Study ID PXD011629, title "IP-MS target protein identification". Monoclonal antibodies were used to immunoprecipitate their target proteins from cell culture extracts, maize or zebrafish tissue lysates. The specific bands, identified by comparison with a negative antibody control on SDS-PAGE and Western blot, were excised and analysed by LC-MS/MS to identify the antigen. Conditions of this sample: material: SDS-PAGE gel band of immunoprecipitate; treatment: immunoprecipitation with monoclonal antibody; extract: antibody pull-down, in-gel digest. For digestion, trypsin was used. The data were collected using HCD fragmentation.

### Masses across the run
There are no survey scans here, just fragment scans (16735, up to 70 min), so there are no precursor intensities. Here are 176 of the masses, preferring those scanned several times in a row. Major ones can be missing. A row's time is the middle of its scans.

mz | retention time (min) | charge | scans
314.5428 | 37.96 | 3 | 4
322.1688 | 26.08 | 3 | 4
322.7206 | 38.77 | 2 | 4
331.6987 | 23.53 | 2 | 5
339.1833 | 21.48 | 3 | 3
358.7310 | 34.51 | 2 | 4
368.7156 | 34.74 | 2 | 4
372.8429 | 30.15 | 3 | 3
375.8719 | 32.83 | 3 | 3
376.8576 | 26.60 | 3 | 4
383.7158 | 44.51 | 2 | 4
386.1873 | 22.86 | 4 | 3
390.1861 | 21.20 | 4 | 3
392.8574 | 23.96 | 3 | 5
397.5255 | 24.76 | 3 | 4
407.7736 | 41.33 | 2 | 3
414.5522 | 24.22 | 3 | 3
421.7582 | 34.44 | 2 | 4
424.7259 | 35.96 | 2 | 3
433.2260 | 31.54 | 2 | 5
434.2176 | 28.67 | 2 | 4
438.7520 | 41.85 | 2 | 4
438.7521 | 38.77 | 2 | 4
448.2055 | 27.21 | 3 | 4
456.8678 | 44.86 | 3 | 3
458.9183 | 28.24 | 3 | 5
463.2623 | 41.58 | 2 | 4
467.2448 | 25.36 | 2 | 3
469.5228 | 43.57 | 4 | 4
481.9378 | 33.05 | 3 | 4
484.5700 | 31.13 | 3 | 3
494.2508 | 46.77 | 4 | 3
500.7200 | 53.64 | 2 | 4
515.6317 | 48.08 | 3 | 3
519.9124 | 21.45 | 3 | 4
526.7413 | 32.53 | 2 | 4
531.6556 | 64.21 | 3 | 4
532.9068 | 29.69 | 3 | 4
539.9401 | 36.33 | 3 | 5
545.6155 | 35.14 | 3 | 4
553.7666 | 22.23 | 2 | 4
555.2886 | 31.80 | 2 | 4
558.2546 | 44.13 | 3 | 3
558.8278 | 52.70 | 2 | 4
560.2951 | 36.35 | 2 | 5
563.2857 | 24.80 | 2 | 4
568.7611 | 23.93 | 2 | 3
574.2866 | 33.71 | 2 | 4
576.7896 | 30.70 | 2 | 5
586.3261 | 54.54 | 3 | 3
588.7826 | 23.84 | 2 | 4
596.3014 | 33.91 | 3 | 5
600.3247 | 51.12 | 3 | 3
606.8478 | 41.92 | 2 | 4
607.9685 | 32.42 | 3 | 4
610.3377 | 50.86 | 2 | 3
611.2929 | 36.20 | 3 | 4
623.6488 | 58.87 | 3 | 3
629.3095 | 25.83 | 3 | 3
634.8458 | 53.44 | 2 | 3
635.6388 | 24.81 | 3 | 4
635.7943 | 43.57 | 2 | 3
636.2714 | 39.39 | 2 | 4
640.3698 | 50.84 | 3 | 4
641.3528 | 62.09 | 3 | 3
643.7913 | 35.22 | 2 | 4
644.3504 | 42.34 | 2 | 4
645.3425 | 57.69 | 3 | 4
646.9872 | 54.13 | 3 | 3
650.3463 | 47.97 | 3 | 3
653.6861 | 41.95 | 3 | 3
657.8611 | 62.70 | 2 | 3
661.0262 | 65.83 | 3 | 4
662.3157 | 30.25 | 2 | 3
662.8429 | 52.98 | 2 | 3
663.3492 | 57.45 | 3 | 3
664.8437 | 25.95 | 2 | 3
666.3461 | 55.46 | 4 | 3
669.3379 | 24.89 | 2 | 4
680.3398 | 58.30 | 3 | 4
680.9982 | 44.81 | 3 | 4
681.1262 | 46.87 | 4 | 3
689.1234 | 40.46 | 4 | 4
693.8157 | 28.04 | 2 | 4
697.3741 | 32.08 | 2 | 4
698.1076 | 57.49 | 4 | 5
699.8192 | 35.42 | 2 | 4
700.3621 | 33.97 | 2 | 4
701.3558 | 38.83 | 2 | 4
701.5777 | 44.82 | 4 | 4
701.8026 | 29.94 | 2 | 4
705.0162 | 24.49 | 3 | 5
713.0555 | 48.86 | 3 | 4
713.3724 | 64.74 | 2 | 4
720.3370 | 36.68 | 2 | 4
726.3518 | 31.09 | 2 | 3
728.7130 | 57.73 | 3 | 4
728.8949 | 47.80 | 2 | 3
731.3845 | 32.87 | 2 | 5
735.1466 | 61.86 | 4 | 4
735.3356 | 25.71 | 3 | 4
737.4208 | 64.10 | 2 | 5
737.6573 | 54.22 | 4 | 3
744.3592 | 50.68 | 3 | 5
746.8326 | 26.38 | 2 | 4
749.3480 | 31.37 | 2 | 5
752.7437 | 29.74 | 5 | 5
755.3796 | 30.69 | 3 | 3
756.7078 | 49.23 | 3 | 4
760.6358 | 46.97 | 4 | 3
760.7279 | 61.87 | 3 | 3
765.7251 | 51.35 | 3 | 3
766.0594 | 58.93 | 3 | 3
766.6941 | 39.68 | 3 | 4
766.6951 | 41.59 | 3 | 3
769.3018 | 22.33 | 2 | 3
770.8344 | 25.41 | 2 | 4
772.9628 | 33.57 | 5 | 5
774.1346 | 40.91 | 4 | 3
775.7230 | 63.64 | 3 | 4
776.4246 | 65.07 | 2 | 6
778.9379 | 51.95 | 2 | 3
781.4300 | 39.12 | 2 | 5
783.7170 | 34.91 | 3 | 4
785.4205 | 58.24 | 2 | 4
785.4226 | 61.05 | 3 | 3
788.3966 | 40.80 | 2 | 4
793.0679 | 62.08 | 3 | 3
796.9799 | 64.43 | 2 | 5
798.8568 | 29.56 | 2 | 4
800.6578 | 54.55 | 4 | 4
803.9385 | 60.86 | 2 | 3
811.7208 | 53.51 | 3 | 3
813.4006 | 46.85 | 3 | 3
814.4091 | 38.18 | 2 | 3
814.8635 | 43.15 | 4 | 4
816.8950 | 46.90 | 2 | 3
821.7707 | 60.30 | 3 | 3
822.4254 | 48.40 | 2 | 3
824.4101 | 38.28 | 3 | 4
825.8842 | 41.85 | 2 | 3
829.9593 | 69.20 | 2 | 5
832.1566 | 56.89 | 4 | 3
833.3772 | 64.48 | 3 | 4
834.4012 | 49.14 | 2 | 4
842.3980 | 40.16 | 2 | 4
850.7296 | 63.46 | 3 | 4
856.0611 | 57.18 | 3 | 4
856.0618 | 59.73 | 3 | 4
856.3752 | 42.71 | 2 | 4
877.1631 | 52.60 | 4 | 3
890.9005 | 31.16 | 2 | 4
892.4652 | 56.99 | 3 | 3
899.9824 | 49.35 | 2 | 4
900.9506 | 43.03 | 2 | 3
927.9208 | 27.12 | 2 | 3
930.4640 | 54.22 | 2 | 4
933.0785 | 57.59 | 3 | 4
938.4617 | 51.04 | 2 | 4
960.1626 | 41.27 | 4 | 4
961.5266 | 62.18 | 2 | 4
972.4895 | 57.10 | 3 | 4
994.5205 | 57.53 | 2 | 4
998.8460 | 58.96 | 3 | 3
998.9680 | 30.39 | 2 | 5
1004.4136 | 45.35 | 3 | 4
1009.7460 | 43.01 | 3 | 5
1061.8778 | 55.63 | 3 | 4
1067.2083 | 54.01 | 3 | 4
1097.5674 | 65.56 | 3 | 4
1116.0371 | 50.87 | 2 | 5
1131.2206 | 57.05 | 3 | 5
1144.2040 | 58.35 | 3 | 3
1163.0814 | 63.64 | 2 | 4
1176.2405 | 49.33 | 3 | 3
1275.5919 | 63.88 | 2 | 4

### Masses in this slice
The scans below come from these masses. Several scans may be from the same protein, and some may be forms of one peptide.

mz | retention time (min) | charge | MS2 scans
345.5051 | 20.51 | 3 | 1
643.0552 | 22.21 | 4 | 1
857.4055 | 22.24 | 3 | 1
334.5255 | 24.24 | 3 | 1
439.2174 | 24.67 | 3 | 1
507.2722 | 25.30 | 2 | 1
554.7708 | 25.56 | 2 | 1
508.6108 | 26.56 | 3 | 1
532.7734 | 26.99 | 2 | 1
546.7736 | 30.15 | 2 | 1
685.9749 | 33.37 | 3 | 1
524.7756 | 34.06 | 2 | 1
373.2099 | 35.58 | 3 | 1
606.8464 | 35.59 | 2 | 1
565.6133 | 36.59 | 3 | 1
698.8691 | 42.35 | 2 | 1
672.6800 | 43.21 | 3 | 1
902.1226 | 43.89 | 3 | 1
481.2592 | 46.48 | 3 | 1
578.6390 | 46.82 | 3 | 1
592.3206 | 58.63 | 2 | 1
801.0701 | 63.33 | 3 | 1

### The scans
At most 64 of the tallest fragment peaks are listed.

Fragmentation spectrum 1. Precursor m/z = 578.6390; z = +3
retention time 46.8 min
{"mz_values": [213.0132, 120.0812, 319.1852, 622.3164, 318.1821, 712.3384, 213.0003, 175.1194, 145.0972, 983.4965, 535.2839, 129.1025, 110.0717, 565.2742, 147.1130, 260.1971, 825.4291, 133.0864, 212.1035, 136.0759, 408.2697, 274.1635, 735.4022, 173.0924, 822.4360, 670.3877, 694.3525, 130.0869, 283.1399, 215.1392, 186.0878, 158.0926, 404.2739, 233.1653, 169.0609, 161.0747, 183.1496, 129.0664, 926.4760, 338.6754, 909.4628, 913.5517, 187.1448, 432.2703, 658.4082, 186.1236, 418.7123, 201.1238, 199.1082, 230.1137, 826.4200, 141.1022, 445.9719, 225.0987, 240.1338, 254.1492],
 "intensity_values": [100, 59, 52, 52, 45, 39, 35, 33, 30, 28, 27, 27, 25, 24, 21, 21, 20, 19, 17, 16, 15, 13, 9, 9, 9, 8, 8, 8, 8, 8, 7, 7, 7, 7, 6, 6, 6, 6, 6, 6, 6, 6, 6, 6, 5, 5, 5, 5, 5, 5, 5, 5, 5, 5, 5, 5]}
Explained peaks: {"175.1194": "y1 +R", "535.2839": "y5", "622.3164": "y6 +S", "735.4022": "y7 +L", "822.4360": "y8 +S", "909.4628": "y9 +S", "212.1035": "b2 +NP", "283.1399": "b3 +A", "158.0926": "y1-17", "694.3525": "b7-18"}
Possible sequences:
- NPALQTSLSSLSSSVSR, probability 99%
Probable second peptide in the scan: TAGTLFGEGFR/2 at m/z 578.29, with b2 173.0924, b3 230.1137, y5 565.2742, y6 712.3384, y7 825.4291, y8 926.4760, y9 983.4965

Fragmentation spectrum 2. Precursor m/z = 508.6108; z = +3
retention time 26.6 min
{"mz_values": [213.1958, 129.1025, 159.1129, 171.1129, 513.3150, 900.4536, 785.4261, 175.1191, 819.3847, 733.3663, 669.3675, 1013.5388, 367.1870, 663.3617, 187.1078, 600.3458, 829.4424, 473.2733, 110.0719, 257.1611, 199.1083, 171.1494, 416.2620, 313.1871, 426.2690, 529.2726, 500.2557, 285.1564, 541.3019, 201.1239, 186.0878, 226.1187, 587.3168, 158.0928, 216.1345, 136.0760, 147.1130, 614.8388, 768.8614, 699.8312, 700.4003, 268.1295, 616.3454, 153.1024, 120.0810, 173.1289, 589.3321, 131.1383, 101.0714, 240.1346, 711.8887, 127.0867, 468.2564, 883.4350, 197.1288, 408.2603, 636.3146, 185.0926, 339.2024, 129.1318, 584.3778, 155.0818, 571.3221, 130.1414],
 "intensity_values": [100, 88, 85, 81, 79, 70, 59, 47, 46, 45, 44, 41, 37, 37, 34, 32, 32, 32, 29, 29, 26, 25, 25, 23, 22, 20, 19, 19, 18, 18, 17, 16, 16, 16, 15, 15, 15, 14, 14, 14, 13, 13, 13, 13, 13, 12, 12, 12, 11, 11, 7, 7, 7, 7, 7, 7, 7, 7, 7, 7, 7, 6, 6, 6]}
Explained peaks: {"175.1191": "y1 +R", "416.2620": "y4 +GLA", "513.3150": "y5 +P", "257.1611": "y5(2+)", "600.3458": "y6 +S", "785.4261": "y8 +GQ", "900.4536": "y9 +N(+0.98)", "1013.5388": "y10 +L", "571.3221": "y11(2+) +K", "614.8388": "y12(2+) +S", "663.3617": "y13(2+) +P", "711.8887": "y14(2+) +P", "199.1083": "b2 +TP", "158.0928": "y1-17", "883.4350": "y9-17", "171.1129": "a2", "313.1871": "internal-PSK", "339.2024": "internal-PGLA", "426.2690": "internal-PSKL", "541.3019": "internal-PSKLN(+0.98)", "101.0714": "imm. Q"}
Possible sequences:
- TPPSKLN(+0.98)GQSPGLAR, probability 99%

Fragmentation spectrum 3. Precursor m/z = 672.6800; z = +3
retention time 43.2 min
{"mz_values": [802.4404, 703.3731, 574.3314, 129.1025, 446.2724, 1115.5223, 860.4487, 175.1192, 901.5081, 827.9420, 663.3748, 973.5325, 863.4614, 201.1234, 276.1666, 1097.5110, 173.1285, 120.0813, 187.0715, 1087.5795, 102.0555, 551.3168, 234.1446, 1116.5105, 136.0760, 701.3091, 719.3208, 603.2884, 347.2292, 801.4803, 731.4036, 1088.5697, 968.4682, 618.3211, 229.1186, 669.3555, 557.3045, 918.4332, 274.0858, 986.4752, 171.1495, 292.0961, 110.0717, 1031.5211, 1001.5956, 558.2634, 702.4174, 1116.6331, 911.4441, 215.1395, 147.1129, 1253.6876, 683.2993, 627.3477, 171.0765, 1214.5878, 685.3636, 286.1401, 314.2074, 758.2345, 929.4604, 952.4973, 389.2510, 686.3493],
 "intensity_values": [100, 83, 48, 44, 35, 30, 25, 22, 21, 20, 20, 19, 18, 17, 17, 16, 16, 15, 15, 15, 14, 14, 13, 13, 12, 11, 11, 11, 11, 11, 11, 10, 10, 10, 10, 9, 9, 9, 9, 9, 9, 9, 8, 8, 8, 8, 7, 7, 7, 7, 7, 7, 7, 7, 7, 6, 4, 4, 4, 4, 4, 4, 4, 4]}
Explained peaks: {"175.1192": "y1 +R", "276.1666": "y2 +T", "389.2510": "y3 +I", "446.2724": "y4 +G", "574.3314": "y5 +Q", "703.3731": "y6 +E", "802.4404": "y7 +V", "901.5081": "y8 +V", "1087.5795": "y10 +GE", "719.3208": "b7", "929.4604": "b9 +PL", "986.4752": "b10 +G", "1115.5223": "b11 +E", "558.2634": "b11(2+)", "1214.5878": "b12 +V", "557.3045": "y5-17", "685.3636": "y6-18", "686.3493": "y6-17", "701.3091": "b7-18", "911.4441": "b9-18", "968.4682": "b10-18", "1097.5110": "b11-18", "102.0555": "a1", "187.0715": "internal-GE", "201.1234": "internal-EV-28", "215.1395": "internal-IT", "229.1186": "internal-EV", "286.1401": "internal-GEV"}
Possible sequences:
- ESTEKGSPLGEVVEQGITR, probability 99%

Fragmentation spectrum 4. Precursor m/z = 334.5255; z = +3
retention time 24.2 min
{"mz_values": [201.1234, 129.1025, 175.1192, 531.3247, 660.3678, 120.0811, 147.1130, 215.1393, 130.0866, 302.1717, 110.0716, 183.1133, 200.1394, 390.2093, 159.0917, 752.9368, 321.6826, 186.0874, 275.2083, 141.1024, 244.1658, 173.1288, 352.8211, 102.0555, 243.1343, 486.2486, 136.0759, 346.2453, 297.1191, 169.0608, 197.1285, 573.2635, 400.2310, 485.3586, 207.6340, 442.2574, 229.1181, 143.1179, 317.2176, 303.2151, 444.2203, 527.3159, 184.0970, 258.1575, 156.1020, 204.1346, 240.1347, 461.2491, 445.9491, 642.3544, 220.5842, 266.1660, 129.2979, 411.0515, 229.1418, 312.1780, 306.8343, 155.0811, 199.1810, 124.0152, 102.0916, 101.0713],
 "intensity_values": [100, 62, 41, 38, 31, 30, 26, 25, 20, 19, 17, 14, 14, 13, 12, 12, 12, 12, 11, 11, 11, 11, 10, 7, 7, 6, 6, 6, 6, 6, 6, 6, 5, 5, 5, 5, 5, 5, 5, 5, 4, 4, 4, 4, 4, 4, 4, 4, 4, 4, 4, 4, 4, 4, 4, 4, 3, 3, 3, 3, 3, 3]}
Explained peaks: {"147.1130": "y1 +K", "275.2083": "y2 +K", "346.2453": "y3 +A", "531.3247": "y5 +GQ", "266.1660": "y5(2+)", "660.3678": "y6 +E", "229.1181": "b2 +DL", "129.1025": "y1-18", "130.0866": "y1-17", "229.1418": "y4-17(2+)", "642.3544": "y6-18", "321.6826": "y6-18(2+)", "201.1234": "a2", "101.0713": "imm. Q", "102.0555": "imm. E"}
Possible sequences:
- DLLEGQAKK, probability 99%

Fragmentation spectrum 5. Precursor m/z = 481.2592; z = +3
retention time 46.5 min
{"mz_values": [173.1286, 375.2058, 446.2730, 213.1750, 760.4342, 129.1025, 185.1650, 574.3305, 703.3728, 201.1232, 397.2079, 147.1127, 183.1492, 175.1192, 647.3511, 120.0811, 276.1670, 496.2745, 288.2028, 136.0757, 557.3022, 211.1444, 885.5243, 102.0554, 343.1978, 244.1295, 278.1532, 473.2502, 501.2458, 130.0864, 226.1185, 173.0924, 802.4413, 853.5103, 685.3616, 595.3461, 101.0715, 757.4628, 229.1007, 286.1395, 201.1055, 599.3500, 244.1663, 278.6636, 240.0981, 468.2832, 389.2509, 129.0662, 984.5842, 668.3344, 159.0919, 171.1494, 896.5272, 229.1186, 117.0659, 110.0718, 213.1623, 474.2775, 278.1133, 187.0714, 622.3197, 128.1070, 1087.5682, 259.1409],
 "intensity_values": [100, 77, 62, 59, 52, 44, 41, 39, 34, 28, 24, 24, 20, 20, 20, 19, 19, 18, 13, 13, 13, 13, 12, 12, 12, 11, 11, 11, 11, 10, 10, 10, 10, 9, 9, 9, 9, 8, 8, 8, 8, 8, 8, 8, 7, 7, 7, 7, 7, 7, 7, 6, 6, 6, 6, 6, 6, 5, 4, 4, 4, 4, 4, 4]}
Relative to scan 3, the neutral mass is about 574.26 Da lighter. Shared peaks include scan 3's y1, y2, y3, y4, y5, y6, y7 and y10.
Explained peaks: {"175.1192": "y1 +R", "276.1670": "y2 +T", "389.2509": "y3 +I", "446.2730": "y4 +G", "574.3305": "y5 +Q", "703.3728": "y6 +E", "802.4413": "y7 +V", "1087.5682": "y10 +GEV", "259.1409": "y2-17", "557.3022": "y5-17", "278.6636": "y5-18(2+)", "685.3616": "y6-18", "622.3197": "b7-18", "117.0659": "a2", "286.1395": "internal-GEV", "397.2079": "internal-PLGE", "496.2745": "internal-PLGEV", "595.3461": "internal-PLGEVV", "101.0715": "imm. Q", "102.0554": "imm. E"}
Possible sequences:
- GSPLGEVVEQGITR, probability 99%
Probable second peptide in the scan: IVDKVQGLLVPMK/3 at m/z 480.63, with y1 147.1127, y2 278.1532, y3 375.2058, y4 474.2775, y7 757.4628, b8 853.5103, y8 885.5243, y9 984.5842

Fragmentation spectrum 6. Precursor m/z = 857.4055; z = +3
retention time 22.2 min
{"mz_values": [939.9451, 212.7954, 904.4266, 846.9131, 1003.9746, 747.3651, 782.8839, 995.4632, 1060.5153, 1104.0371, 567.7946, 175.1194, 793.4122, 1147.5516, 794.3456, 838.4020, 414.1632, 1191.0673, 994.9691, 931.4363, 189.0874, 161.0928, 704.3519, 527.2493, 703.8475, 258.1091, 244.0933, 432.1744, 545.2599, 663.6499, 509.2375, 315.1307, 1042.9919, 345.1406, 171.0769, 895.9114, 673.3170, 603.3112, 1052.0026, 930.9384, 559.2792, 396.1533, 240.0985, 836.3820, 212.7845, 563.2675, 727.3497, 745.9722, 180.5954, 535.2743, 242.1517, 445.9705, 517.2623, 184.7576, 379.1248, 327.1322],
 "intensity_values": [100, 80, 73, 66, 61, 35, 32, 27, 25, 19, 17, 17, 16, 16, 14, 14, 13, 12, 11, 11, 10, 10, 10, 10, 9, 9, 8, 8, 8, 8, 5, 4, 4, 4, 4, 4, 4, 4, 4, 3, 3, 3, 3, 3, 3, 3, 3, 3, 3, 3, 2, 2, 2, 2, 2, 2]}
Explained peaks: {"175.1194": "y1 +R", "727.3497": "y7", "567.7946": "y11(2+)", "603.3112": "y12(2+) +A", "703.8475": "y14(2+) +SN", "747.3651": "y15(2+) +S", "782.8839": "y16(2+) +A", "846.9131": "y17(2+) +Q", "904.4266": "y18(2+) +D", "939.9451": "y19(2+) +A", "1003.9746": "y20(2+) +Q", "1060.5153": "y21(2+) +L", "1104.0371": "y22(2+) +S", "1147.5516": "y23(2+) +S", "1191.0673": "y24(2+) +S", "189.0874": "b2 +TS", "563.2675": "b6", "559.2792": "y11-17(2+)", "838.4020": "y17-17(2+)", "895.9114": "y18-17(2+)", "930.9384": "y19-18(2+)", "931.4363": "y19-17(2+)", "994.9691": "y20-18(2+)", "995.4632": "y20-17(2+)", "1052.0026": "y21-17(2+)", "171.0769": "b2-18", "258.1091": "b3-18", "345.1406": "b4-18", "432.1744": "b5-18", "545.2599": "b6-18", "673.3170": "b7-18", "161.0928": "a2", "535.2743": "a6", "242.1517": "internal-LQ", "244.0933": "internal-DQ", "315.1307": "internal-QAD", "704.3519": "y14(2+) M+1"}
Possible sequences:
- TSSSSLQADQASSNAPGPRPSSGSHR via the M+1 peak, probability 99%

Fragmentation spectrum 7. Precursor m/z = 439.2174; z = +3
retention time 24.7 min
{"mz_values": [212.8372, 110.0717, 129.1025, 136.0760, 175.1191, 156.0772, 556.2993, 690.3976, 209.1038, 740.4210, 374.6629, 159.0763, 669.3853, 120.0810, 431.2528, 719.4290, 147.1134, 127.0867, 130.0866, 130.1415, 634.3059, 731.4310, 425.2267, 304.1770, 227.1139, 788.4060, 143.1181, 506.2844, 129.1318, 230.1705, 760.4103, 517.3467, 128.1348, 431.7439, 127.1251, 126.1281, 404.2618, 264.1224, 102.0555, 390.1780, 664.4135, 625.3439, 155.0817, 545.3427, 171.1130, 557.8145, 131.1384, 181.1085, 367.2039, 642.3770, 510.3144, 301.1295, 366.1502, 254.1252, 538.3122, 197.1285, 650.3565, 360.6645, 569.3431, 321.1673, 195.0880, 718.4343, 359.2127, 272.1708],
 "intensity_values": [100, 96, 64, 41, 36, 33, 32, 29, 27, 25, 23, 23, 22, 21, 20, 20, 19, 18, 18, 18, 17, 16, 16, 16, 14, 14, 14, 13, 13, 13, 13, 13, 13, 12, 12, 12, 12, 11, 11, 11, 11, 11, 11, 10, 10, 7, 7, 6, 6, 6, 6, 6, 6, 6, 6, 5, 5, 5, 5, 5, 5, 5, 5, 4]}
Explained peaks: none made
Possible sequences: no peptide assigned

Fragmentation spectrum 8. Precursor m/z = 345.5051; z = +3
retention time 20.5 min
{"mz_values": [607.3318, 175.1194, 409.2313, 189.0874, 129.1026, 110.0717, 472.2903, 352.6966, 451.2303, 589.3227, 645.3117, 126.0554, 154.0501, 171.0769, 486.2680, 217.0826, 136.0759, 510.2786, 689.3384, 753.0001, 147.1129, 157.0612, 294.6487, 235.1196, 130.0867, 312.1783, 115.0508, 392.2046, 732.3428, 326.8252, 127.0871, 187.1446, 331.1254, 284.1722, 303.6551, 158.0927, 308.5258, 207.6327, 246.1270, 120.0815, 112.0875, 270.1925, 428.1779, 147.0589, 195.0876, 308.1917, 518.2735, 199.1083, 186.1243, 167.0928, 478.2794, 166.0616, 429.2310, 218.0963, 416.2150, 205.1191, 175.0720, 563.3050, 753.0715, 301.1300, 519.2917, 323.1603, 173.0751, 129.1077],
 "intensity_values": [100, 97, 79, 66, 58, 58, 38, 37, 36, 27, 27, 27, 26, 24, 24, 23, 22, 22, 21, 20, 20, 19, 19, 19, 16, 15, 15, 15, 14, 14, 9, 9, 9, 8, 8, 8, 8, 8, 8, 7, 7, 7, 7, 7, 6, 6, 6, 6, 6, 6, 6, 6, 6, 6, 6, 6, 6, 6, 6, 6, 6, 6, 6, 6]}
Explained peaks: {"175.1194": "y1 +R", "312.1783": "y2 +H", "409.2313": "y3 +P", "205.1191": "y3(2+)", "510.2786": "y4 +T", "607.3318": "y5 +P", "352.6966": "y6(2+) +P", "217.0826": "b2 +SE", "331.1254": "b4 +GG", "428.1779": "b5 +P", "158.0927": "y1-17", "392.2046": "y3-17", "589.3227": "y5-18", "189.0874": "a2", "115.0508": "internal-GG", "199.1083": "internal-PT", "235.1196": "internal-PH", "110.0717": "imm. H", "112.0875": "imm. R-17"}
Possible sequences:
- SEGGPPTPHR, probability 99%

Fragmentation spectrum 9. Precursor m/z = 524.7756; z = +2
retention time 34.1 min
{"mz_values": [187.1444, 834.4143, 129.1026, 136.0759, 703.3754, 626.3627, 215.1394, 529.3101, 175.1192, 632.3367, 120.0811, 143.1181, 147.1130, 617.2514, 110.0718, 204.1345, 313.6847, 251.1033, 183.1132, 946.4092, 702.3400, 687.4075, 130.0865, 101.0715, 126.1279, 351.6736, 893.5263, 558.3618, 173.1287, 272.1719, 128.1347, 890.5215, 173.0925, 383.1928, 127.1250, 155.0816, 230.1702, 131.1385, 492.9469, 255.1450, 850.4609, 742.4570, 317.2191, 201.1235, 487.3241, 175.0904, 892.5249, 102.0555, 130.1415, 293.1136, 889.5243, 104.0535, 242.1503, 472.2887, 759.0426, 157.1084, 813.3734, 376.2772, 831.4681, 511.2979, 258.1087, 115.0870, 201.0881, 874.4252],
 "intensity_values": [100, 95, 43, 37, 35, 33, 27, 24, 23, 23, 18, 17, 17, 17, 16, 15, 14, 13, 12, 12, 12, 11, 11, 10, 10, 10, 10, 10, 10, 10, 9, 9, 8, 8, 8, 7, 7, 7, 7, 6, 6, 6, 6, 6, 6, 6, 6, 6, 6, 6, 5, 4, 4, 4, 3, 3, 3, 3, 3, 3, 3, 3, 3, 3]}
Explained peaks: {"175.1192": "y1 +R", "632.3367": "y5", "703.3754": "y6 +A", "834.4143": "y7 +M", "215.1394": "b2 +TI", "157.1084": "y1-18", "187.1444": "a2", "101.0715": "imm. Q", "102.0555": "imm. E", "104.0535": "imm. M"}
Possible sequences:
- TIMASIQER, probability 98%

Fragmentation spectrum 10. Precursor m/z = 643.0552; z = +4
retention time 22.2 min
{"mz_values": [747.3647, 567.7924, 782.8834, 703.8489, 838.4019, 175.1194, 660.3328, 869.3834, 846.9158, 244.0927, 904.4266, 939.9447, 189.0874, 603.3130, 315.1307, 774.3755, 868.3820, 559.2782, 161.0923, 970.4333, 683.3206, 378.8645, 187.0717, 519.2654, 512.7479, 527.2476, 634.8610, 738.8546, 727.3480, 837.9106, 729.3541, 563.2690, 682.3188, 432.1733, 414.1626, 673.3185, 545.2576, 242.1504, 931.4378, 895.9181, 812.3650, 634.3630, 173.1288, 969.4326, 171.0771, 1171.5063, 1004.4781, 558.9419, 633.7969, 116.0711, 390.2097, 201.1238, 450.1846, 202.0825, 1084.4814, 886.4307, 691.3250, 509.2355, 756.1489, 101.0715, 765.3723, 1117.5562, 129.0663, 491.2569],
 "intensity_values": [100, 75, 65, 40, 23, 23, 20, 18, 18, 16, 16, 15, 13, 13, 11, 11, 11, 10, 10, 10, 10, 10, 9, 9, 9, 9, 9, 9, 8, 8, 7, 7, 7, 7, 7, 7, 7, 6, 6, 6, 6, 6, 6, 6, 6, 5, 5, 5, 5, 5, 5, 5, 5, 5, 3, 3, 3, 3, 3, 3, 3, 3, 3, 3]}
Explained peaks: {"175.1194": "y1 +R", "727.3480": "y7", "519.2654": "y10(2+) +GPR", "567.7924": "y11(2+) +P", "378.8645": "y11(3+)", "603.3130": "y12(2+) +A", "660.3328": "y13(2+) +N", "703.8489": "y14(2+) +S", "747.3647": "y15(2+) +S", "782.8834": "y16(2+) +A", "846.9158": "y17(2+) +Q", "904.4266": "y18(2+) +D", "939.9447": "y19(2+) +A", "765.3723": "y23(3+)", "189.0874": "b2 +TS", "450.1846": "b5 +SSS", "563.2690": "b6 +L", "691.3250": "b7 +Q", "1117.5562": "y11-17", "559.2782": "y11-17(2+)", "738.8546": "y15-17(2+)", "774.3755": "y16-17(2+)", "837.9106": "y17-18(2+)", "838.4019": "y17-17(2+)", "895.9181": "y18-17(2+)", "931.4378": "y19-17(2+)", "171.0771": "b2-18", "432.1733": "b5-18", "545.2576": "b6-18", "673.3185": "b7-18", "161.0923": "a2", "173.1288": "internal-SL-28", "187.0717": "internal-AD", "201.1238": "internal-SL", "202.0825": "internal-SN", "242.1504": "internal-LQ", "244.0927": "internal-DQ", "315.1307": "internal-QAD", "101.0715": "imm. Q"}
Possible sequences:
- TSSSSLQADQASSNAPGPRPSSGSHR, probability 99%

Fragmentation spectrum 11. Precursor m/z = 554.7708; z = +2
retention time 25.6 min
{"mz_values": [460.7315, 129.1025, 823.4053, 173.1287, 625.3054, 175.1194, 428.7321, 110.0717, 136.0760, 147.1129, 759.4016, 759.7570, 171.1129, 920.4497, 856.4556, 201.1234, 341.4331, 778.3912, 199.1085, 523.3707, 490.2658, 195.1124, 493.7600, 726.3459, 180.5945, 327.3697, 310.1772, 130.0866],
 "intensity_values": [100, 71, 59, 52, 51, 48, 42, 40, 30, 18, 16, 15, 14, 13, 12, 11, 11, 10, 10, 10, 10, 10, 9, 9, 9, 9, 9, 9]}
Explained peaks: {"147.1129": "y1 +K", "310.1772": "y2 +Y", "625.3054": "y5 +PAM(+15.99)", "726.3459": "y6 +T", "823.4053": "y7 +P", "920.4497": "y8 +P", "460.7315": "y8(2+)", "129.1025": "y1-18", "130.0866": "y1-17", "759.4016": "y7-64", "856.4556": "y8-64", "428.7321": "y8-64(2+)", "171.1129": "internal-PT-28", "195.1124": "internal-PP", "199.1085": "internal-PT", "136.0760": "imm. Y"}
Possible sequences:
- TSPPTPAM(+15.99)YK, probability 99%

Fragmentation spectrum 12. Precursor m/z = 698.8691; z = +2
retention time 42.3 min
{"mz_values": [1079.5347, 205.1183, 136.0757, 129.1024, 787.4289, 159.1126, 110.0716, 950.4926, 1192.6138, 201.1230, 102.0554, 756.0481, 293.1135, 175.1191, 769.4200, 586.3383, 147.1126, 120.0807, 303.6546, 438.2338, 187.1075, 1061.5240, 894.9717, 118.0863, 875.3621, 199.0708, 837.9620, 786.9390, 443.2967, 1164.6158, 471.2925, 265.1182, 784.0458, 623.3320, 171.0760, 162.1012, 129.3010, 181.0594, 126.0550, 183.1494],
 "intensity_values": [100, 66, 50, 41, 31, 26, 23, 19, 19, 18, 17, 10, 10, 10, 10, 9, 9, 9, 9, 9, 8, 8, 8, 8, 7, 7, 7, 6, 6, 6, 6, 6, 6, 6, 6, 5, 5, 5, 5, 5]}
Explained peaks: {"118.0863": "y1 +V", "205.1183": "y2 +S", "471.2925": "b5", "787.4289": "b9", "950.4926": "b10 +Y", "1079.5347": "b11 +E", "1192.6138": "b12 +I", "187.1075": "y2-18", "769.4200": "b9-18", "1061.5240": "b11-18", "443.2967": "a5", "201.1230": "internal-IS", "265.1182": "internal-TY", "293.1135": "internal-YE", "102.0554": "imm. E", "136.0757": "imm. Y"}
Possible sequences:
- KVSGVGGTTYEISV, probability 90%

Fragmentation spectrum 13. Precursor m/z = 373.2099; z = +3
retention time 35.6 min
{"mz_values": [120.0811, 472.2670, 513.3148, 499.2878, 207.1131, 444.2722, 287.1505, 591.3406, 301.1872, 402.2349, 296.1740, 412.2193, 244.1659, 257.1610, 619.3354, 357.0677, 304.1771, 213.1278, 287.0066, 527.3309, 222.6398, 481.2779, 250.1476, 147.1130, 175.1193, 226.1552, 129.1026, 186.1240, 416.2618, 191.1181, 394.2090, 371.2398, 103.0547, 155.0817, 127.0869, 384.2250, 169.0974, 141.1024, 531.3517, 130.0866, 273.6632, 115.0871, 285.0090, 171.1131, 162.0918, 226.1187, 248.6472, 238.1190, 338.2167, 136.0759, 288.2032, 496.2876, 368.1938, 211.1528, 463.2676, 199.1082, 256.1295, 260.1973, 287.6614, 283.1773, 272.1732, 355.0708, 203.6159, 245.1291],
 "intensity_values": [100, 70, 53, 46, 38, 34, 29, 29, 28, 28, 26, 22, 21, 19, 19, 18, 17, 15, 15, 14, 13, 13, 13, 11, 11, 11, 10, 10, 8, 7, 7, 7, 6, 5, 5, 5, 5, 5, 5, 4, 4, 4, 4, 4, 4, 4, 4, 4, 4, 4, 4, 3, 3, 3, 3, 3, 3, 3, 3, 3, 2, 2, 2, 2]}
Explained peaks: {"147.1130": "y1 +K", "244.1659": "y2 +P", "301.1872": "y3 +G", "402.2349": "y4 +T", "499.2878": "y5 +P", "250.1476": "y5(2+)", "304.1771": "b2 +FR", "472.2670": "b4 +PA", "619.3354": "b5 +F", "129.1026": "y1-18", "130.0866": "y1-17", "226.1552": "y2-18", "283.1773": "y3-18", "384.2250": "y4-18", "481.2779": "y5-18", "287.1505": "b2-17", "444.2722": "a4", "591.3406": "a5", "127.0869": "internal-GP-28", "141.1024": "internal-PA-28", "155.0817": "internal-GP", "169.0974": "internal-PA", "171.1131": "internal-PT-28", "199.1082": "internal-PT", "238.1190": "internal-PTG-18", "245.1291": "internal-FP", "256.1295": "internal-PTG", "120.0811": "imm. F"}
Possible sequences:
- FRPAFPTGPK, probability 99%

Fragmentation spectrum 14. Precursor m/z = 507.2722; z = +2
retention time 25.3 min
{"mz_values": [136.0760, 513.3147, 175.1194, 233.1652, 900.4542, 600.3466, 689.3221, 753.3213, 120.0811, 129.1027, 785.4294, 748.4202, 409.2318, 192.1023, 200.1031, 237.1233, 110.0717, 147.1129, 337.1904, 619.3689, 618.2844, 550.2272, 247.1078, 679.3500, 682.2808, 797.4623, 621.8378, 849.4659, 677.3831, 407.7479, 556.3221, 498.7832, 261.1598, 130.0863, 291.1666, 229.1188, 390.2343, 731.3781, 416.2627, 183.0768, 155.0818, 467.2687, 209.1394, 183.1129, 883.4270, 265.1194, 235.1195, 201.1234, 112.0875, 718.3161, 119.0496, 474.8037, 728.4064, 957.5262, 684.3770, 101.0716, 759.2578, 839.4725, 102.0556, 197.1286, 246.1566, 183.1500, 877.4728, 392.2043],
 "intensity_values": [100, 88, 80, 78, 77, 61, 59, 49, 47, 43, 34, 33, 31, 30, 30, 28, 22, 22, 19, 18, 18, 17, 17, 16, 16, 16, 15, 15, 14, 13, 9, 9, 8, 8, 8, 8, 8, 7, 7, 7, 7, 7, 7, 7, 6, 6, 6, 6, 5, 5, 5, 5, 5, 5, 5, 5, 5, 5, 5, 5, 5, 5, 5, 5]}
Compared with scan 2, the neutral mass is about 510.28 Da lighter. Recurring here: that scan's y1, y4, y5, y6, y8 and y9.
Explained peaks: {"175.1194": "y1 +R", "246.1566": "y2 +A", "416.2627": "y4 +GL", "513.3147": "y5 +P", "600.3466": "y6 +S", "728.4064": "y7 +Q", "785.4294": "y8 +G", "900.4542": "y9 +N(+0.98)", "229.1188": "b2 +LN(+0.98)", "883.4270": "y9-17", "201.1234": "a2", "101.0716": "imm. Q", "112.0875": "imm. R-17"}
Possible sequences:
- LN(+0.98)GQSPGLAR, probability 99%

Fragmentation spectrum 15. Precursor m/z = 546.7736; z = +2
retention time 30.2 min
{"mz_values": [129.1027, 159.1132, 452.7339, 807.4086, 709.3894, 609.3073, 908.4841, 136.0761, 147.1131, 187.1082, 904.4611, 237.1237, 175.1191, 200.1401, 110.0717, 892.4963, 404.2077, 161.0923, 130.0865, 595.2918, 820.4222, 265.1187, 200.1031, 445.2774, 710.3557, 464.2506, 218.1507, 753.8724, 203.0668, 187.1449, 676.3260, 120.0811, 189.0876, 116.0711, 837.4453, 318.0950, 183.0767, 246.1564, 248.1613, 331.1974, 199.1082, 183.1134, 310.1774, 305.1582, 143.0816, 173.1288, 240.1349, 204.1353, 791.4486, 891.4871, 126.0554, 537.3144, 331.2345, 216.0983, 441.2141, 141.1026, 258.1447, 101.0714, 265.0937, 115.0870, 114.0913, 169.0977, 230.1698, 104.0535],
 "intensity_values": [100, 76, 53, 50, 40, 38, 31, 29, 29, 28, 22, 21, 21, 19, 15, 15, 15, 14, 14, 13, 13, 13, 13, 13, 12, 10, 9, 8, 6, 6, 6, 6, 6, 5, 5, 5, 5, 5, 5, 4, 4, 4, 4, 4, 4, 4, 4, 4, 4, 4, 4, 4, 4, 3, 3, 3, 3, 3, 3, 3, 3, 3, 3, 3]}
Compared with scan 11, the neutral mass is about 15.99 Da lighter. The peaks in common include that scan's y1 and y2. Moved by the same mass, divided by the ion's charge: that scan's y5 to 609.3073, y6 to 710.3557, y7 to 807.4086, y8 to 904.4611, y8(2+) to 452.7339.
Explained peaks: {"147.1131": "y1 +K", "310.1774": "y2 +Y", "441.2141": "y3 +M", "609.3073": "y5 +PA", "305.1582": "y5(2+)", "710.3557": "y6 +T", "807.4086": "y7 +P", "404.2077": "y7(2+)", "904.4611": "y8 +P", "452.7339": "y8(2+)", "189.0876": "b2 +TS", "129.1027": "y1-18", "130.0865": "y1-17", "161.0923": "a2", "258.1447": "a3", "464.2506": "internal-PPTPA", "595.2918": "internal-PPTPAM", "104.0535": "imm. M", "136.0761": "imm. Y"}
Possible sequences:
- TSPPTPAMYK, probability 99%

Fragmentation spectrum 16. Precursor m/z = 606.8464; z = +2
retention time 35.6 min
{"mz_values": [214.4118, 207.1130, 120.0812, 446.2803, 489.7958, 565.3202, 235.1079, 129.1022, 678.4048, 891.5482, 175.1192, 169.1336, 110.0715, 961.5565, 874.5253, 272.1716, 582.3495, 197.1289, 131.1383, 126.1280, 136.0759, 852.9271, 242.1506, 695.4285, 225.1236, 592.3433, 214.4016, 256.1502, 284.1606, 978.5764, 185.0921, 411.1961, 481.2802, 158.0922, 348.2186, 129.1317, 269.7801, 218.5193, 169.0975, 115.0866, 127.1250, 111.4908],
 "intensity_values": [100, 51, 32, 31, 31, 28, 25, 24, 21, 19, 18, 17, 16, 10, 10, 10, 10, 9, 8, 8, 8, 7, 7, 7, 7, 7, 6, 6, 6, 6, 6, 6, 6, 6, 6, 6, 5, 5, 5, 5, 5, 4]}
Explained peaks: {"175.1192": "y1 +R", "272.1716": "y2 +P", "582.3495": "y5 +GPR", "695.4285": "y6 +L", "348.2186": "y6(2+)", "891.5482": "y8 +PV", "446.2803": "y8(2+)", "978.5764": "y9 +S", "489.7958": "y9(2+)", "235.1079": "b2 +SF", "158.0922": "y1-17", "565.3202": "y5-17", "678.4048": "y6-17", "874.5253": "y8-17", "961.5565": "y9-17", "481.2802": "y9-17(2+)", "207.1130": "a2", "169.1336": "internal-PV-28", "185.0921": "internal-SP", "197.1289": "internal-PV", "284.1606": "internal-SPV", "120.0812": "imm. F"}
Possible sequences:
- SFSPVLGPRPR, probability 99%

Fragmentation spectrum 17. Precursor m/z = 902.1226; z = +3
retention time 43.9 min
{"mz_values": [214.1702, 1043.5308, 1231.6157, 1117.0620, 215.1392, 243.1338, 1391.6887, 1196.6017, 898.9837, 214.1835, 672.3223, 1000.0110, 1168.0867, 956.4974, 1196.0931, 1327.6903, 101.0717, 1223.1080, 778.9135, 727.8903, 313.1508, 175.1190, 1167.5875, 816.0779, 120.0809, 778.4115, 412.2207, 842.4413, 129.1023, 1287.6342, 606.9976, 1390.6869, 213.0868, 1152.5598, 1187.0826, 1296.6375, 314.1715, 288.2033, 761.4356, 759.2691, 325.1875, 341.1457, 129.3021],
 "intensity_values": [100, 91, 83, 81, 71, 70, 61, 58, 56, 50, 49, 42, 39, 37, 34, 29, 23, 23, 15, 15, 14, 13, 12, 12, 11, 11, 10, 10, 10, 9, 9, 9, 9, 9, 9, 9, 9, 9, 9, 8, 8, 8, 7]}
Explained peaks: {"175.1190": "y1 +R", "727.8903": "y14(2+)", "778.4115": "y15(2+) +T", "842.4413": "y16(2+) +Q", "898.9837": "y17(2+) +L", "956.4974": "y18(2+) +D", "1000.0110": "y19(2+) +S", "1043.5308": "y20(2+) +S", "1117.0620": "y21(2+) +F", "1167.5875": "y22(2+) +T", "1196.0931": "y23(2+) +G", "1231.6157": "y24(2+) +A", "243.1338": "b2 +IE", "314.1715": "b3 +A", "1187.0826": "y23-18(2+)", "1223.1080": "y24-17(2+)", "1287.6342": "y25-17(2+)", "215.1392": "a2", "313.1508": "internal-PGSA", "101.0717": "imm. Q", "120.0809": "imm. F", "778.9135": "y15(2+) M+1", "1196.6017": "y23(2+) M+1"}
Possible sequences:
- IEAGTFSSDLQTPRPGSAESALSVQR, probability 90%

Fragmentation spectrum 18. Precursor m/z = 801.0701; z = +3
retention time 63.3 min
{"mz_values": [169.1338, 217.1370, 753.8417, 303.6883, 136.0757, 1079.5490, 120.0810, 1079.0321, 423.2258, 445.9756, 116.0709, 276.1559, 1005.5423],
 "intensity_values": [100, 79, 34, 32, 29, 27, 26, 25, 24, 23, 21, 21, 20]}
Explained peaks: {"276.1559": "y2 +EK", "1079.5490": "y20(2+)"}
Possible sequences:
- RSN(+0.98)TM(+15.99)PPNLGNAGLLGRMLDEK, probability 10%
- RSNTM(+15.99)PPNLGN(+0.98)AGLLGRMLDEK, probability 10%
- RSNTM(+15.99)PPN(+0.98)LGNAGLLGRMLDEK, probability 5%

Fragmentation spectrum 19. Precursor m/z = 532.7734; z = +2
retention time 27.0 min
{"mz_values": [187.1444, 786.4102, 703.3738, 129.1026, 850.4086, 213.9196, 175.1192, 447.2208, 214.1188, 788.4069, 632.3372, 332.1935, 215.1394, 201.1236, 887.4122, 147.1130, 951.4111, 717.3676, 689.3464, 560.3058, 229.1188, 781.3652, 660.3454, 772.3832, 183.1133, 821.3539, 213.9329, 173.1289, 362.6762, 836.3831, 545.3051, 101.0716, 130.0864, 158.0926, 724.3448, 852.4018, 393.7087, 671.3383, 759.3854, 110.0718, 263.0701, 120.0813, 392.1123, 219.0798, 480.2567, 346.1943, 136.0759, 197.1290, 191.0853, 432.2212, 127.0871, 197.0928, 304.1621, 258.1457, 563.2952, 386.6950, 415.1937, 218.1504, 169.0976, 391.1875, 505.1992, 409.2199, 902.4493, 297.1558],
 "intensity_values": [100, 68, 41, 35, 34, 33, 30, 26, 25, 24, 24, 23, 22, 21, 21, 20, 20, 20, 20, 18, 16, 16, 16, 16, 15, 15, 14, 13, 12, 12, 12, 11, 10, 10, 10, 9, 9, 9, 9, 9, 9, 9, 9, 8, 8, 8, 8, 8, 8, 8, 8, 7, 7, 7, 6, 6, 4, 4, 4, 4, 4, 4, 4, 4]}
Relative to scan 9, the neutral mass is about 16.00 Da heavier. Recurring here: that scan's b2, y1, y5 and y6. Moved by the same mass: that scan's y7 to 850.4086.
Explained peaks: {"175.1192": "y1 +R", "304.1621": "y2 +E", "432.2212": "y3 +Q", "545.3051": "y4 +I", "632.3372": "y5 +S", "703.3738": "y6 +A", "850.4086": "y7 +M(+15.99)", "215.1394": "b2 +TI", "158.0926": "y1-17", "786.4102": "y7-64", "197.1290": "b2-18", "187.1444": "a2", "101.0716": "imm. Q"}
Possible sequences:
- TIM(+15.99)ASIQER, probability 99%
Probable second peptide in the scan: LDM(+15.99)EIDGQK/2 at m/z 532.75, with y1 147.1130, b2 229.1188, y3 332.1935, y4 447.2208, b4 505.1992, y5 560.3058, y6 689.3464, y7 836.3831, y8 951.4111

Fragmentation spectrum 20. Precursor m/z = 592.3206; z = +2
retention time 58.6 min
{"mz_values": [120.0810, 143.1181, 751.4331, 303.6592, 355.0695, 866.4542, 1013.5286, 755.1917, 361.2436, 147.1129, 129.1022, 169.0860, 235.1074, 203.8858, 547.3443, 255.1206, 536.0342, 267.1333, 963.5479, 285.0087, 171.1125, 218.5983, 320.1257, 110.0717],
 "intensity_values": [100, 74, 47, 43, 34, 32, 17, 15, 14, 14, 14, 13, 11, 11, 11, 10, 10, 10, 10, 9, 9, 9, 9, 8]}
Explained peaks: {"147.1129": "y1 +K", "866.4542": "y7", "1013.5286": "y8 +F", "171.1125": "b2 +LG", "129.1022": "y1-18", "143.1181": "a2", "120.0810": "imm. F"}
Possible sequences:
- LGFETQVYVK, probability 90%

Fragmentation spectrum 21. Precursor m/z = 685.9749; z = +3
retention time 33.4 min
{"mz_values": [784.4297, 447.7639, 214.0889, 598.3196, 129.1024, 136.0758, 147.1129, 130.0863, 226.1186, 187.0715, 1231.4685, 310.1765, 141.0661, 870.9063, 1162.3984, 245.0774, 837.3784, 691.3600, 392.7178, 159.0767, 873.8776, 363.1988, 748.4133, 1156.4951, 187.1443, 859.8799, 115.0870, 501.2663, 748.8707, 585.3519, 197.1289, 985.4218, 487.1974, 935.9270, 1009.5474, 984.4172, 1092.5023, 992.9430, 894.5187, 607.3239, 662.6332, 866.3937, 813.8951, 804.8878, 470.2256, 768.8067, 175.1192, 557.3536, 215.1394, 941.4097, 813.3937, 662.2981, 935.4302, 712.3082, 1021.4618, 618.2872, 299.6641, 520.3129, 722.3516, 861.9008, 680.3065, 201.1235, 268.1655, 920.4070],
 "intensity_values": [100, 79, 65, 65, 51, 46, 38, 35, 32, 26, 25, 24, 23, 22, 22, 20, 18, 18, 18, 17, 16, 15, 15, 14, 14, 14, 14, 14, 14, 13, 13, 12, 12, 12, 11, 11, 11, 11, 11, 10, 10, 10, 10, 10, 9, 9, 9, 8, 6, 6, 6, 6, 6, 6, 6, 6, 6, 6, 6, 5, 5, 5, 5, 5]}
Explained peaks: {"147.1129": "y1 +K", "310.1765": "y2 +Y", "520.3129": "y4 +PL", "894.5187": "y7 +FRA", "447.7639": "y7(2+)", "1009.5474": "y8 +D", "691.3600": "y11(2+) +KED", "748.8707": "y12(2+) +D", "813.3937": "y13(2+) +E", "870.9063": "y14(2+) +D", "935.4302": "y15(2+) +E", "992.9430": "y16(2+) +D", "662.2981": "y16(3+)", "187.0715": "b2 +AD", "1162.3984": "b10", "768.8067": "b13(2+) +FRA", "873.8776": "b15(2+) +PL", "129.1024": "y1-18", "130.0863": "y1-17", "804.8878": "y13-17(2+)", "861.9008": "y14-18(2+)", "159.0767": "a2", "680.3065": "precursor-17(3+)", "136.0758": "imm. Y", "662.6332": "y16(3+) M+1", "813.8951": "y13(2+) M+1", "935.9270": "y15(2+) M+1"}
Possible sequences:
- ADEDEDKEDDFRAPLYK, probability 99%
Probable second peptide in the scan: ITATM(+15.99)DDMLSTR/2 at m/z 685.82, with y1 175.1192, b2 215.1394, y3 363.1988, y5 607.3239, y6 722.3516, y7 837.3784, y8 984.4172, y10 1156.4951

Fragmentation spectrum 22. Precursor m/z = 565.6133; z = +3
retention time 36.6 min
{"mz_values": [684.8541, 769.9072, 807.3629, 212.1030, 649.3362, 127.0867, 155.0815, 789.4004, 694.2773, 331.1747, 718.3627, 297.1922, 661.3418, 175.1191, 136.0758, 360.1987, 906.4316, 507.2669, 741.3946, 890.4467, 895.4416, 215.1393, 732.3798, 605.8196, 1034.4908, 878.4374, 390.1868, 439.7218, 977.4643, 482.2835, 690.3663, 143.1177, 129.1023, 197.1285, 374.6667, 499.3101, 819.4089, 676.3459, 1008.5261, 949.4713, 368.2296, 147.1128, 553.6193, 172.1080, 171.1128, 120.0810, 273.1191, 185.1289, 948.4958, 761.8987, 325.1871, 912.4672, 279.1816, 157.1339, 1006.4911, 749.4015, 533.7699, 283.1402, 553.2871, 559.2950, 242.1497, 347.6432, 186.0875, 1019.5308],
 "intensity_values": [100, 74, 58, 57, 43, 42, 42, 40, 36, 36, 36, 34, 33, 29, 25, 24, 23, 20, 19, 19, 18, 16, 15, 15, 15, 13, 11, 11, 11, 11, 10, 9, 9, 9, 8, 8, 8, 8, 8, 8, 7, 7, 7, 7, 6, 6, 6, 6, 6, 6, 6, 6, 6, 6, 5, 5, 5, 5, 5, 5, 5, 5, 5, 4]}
Explained peaks: {"175.1191": "y1 +R", "360.1987": "y4 +GGA", "507.2669": "y5 +F", "661.3418": "y7 +PG", "331.1747": "y7(2+)", "718.3627": "y8 +G", "789.4004": "y9 +A", "694.2773": "b6", "347.6432": "b6(2+)", "807.3629": "b7 +L", "906.4316": "b8 +V", "977.4643": "b9 +A", "1034.4908": "b10 +G", "878.4374": "a8", "949.4713": "a9", "1006.4911": "a10", "186.0875": "internal-GGA", "283.1402": "internal-AGPG", "120.0810": "imm. F", "136.0758": "imm. Y"}
Possible sequences:
- YGSRDDLVAGPGFGGAR, probability 99%
Probable second peptide in the scan: GPGLASGQLYSYPARR/3 at m/z 564.97, with b2 155.0815, b3 212.1030, b4 325.1871, y4 499.3101, y6 749.4015, y7 912.4672

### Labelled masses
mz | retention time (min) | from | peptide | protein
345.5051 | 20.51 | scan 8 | SEGGPPTPHR | ZDHHC8
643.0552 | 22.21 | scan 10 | TSSSSLQADQASSNAPGPRPSSGSHR | ZDHHC8
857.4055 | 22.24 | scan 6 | TSSSSLQADQASSNAPGPRPSSGSHR via the M+1 peak | ZDHHC8
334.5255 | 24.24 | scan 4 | DLLEGQAKK | DNAJC19
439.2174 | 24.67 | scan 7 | unassigned | -
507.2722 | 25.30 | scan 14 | LN(+0.98)GQSPGLAR | ZDHHC8
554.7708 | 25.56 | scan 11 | TSPPTPAM(+15.99)YK | ZDHHC8
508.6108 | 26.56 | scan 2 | TPPSKLN(+0.98)GQSPGLAR | ZDHHC8
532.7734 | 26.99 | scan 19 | TIM(+15.99)ASIQER | ZDHHC8 (or a close relative)
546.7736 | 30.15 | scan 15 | TSPPTPAMYK | ZDHHC8
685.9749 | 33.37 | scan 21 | ADEDEDKEDDFRAPLYK | ZDHHC8
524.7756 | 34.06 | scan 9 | TIMASIQER | ZDHHC8 (or a close relative)
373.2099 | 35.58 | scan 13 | FRPAFPTGPK | ZDHHC8
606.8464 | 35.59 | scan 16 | SFSPVLGPRPR | ZDHHC8
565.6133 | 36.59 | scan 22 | YGSRDDLVAGPGFGGAR | ZDHHC8
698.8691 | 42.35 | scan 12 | KVSGVGGTTYEISV | ZDHHC8 (or a close relative)
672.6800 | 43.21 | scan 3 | ESTEKGSPLGEVVEQGITR | DAP3
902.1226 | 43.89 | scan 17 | IEAGTFSSDLQTPRPGSAESALSVQR | ZDHHC8
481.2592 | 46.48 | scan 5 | GSPLGEVVEQGITR | DAP3
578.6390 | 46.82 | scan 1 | NPALQTSLSSLSSSVSR | ZDHHC8
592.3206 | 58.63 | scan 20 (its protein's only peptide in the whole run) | LGFETQVYVK | Pentatricopeptide repeat-containing protein (A0A1D6NL47) (rests on one peptide)
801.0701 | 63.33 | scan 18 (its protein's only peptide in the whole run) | RSN(+0.98)TM(+15.99)PPNLGNAGLLGRMLDEK (only a guess) | SHKBP1, if the peptide is right (rests on one peptide)

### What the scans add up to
- Scans 1, 2, 6, 8, 9, 10, 11, 12, 13, 14, 15, 16, 17, 19, 21 and 22: 13 peptides of Palmitoyltransferase ZDHHC8 (ZDHHC8, Q9ULC8, Homo sapiens). These scans cover residues 76-92, 321-366, 453-462, 524-534, 547-555, 604-637, 641-666, 716-730 and 752-765 of its 765 residues. 2 of the peptides could also come from a close relative.
- Scans 3 and 5: 2 peptides of Small ribosomal subunit protein mS29 (DAP3, P51398, Homo sapiens). These scans cover residues 214-232 of its 398 residues.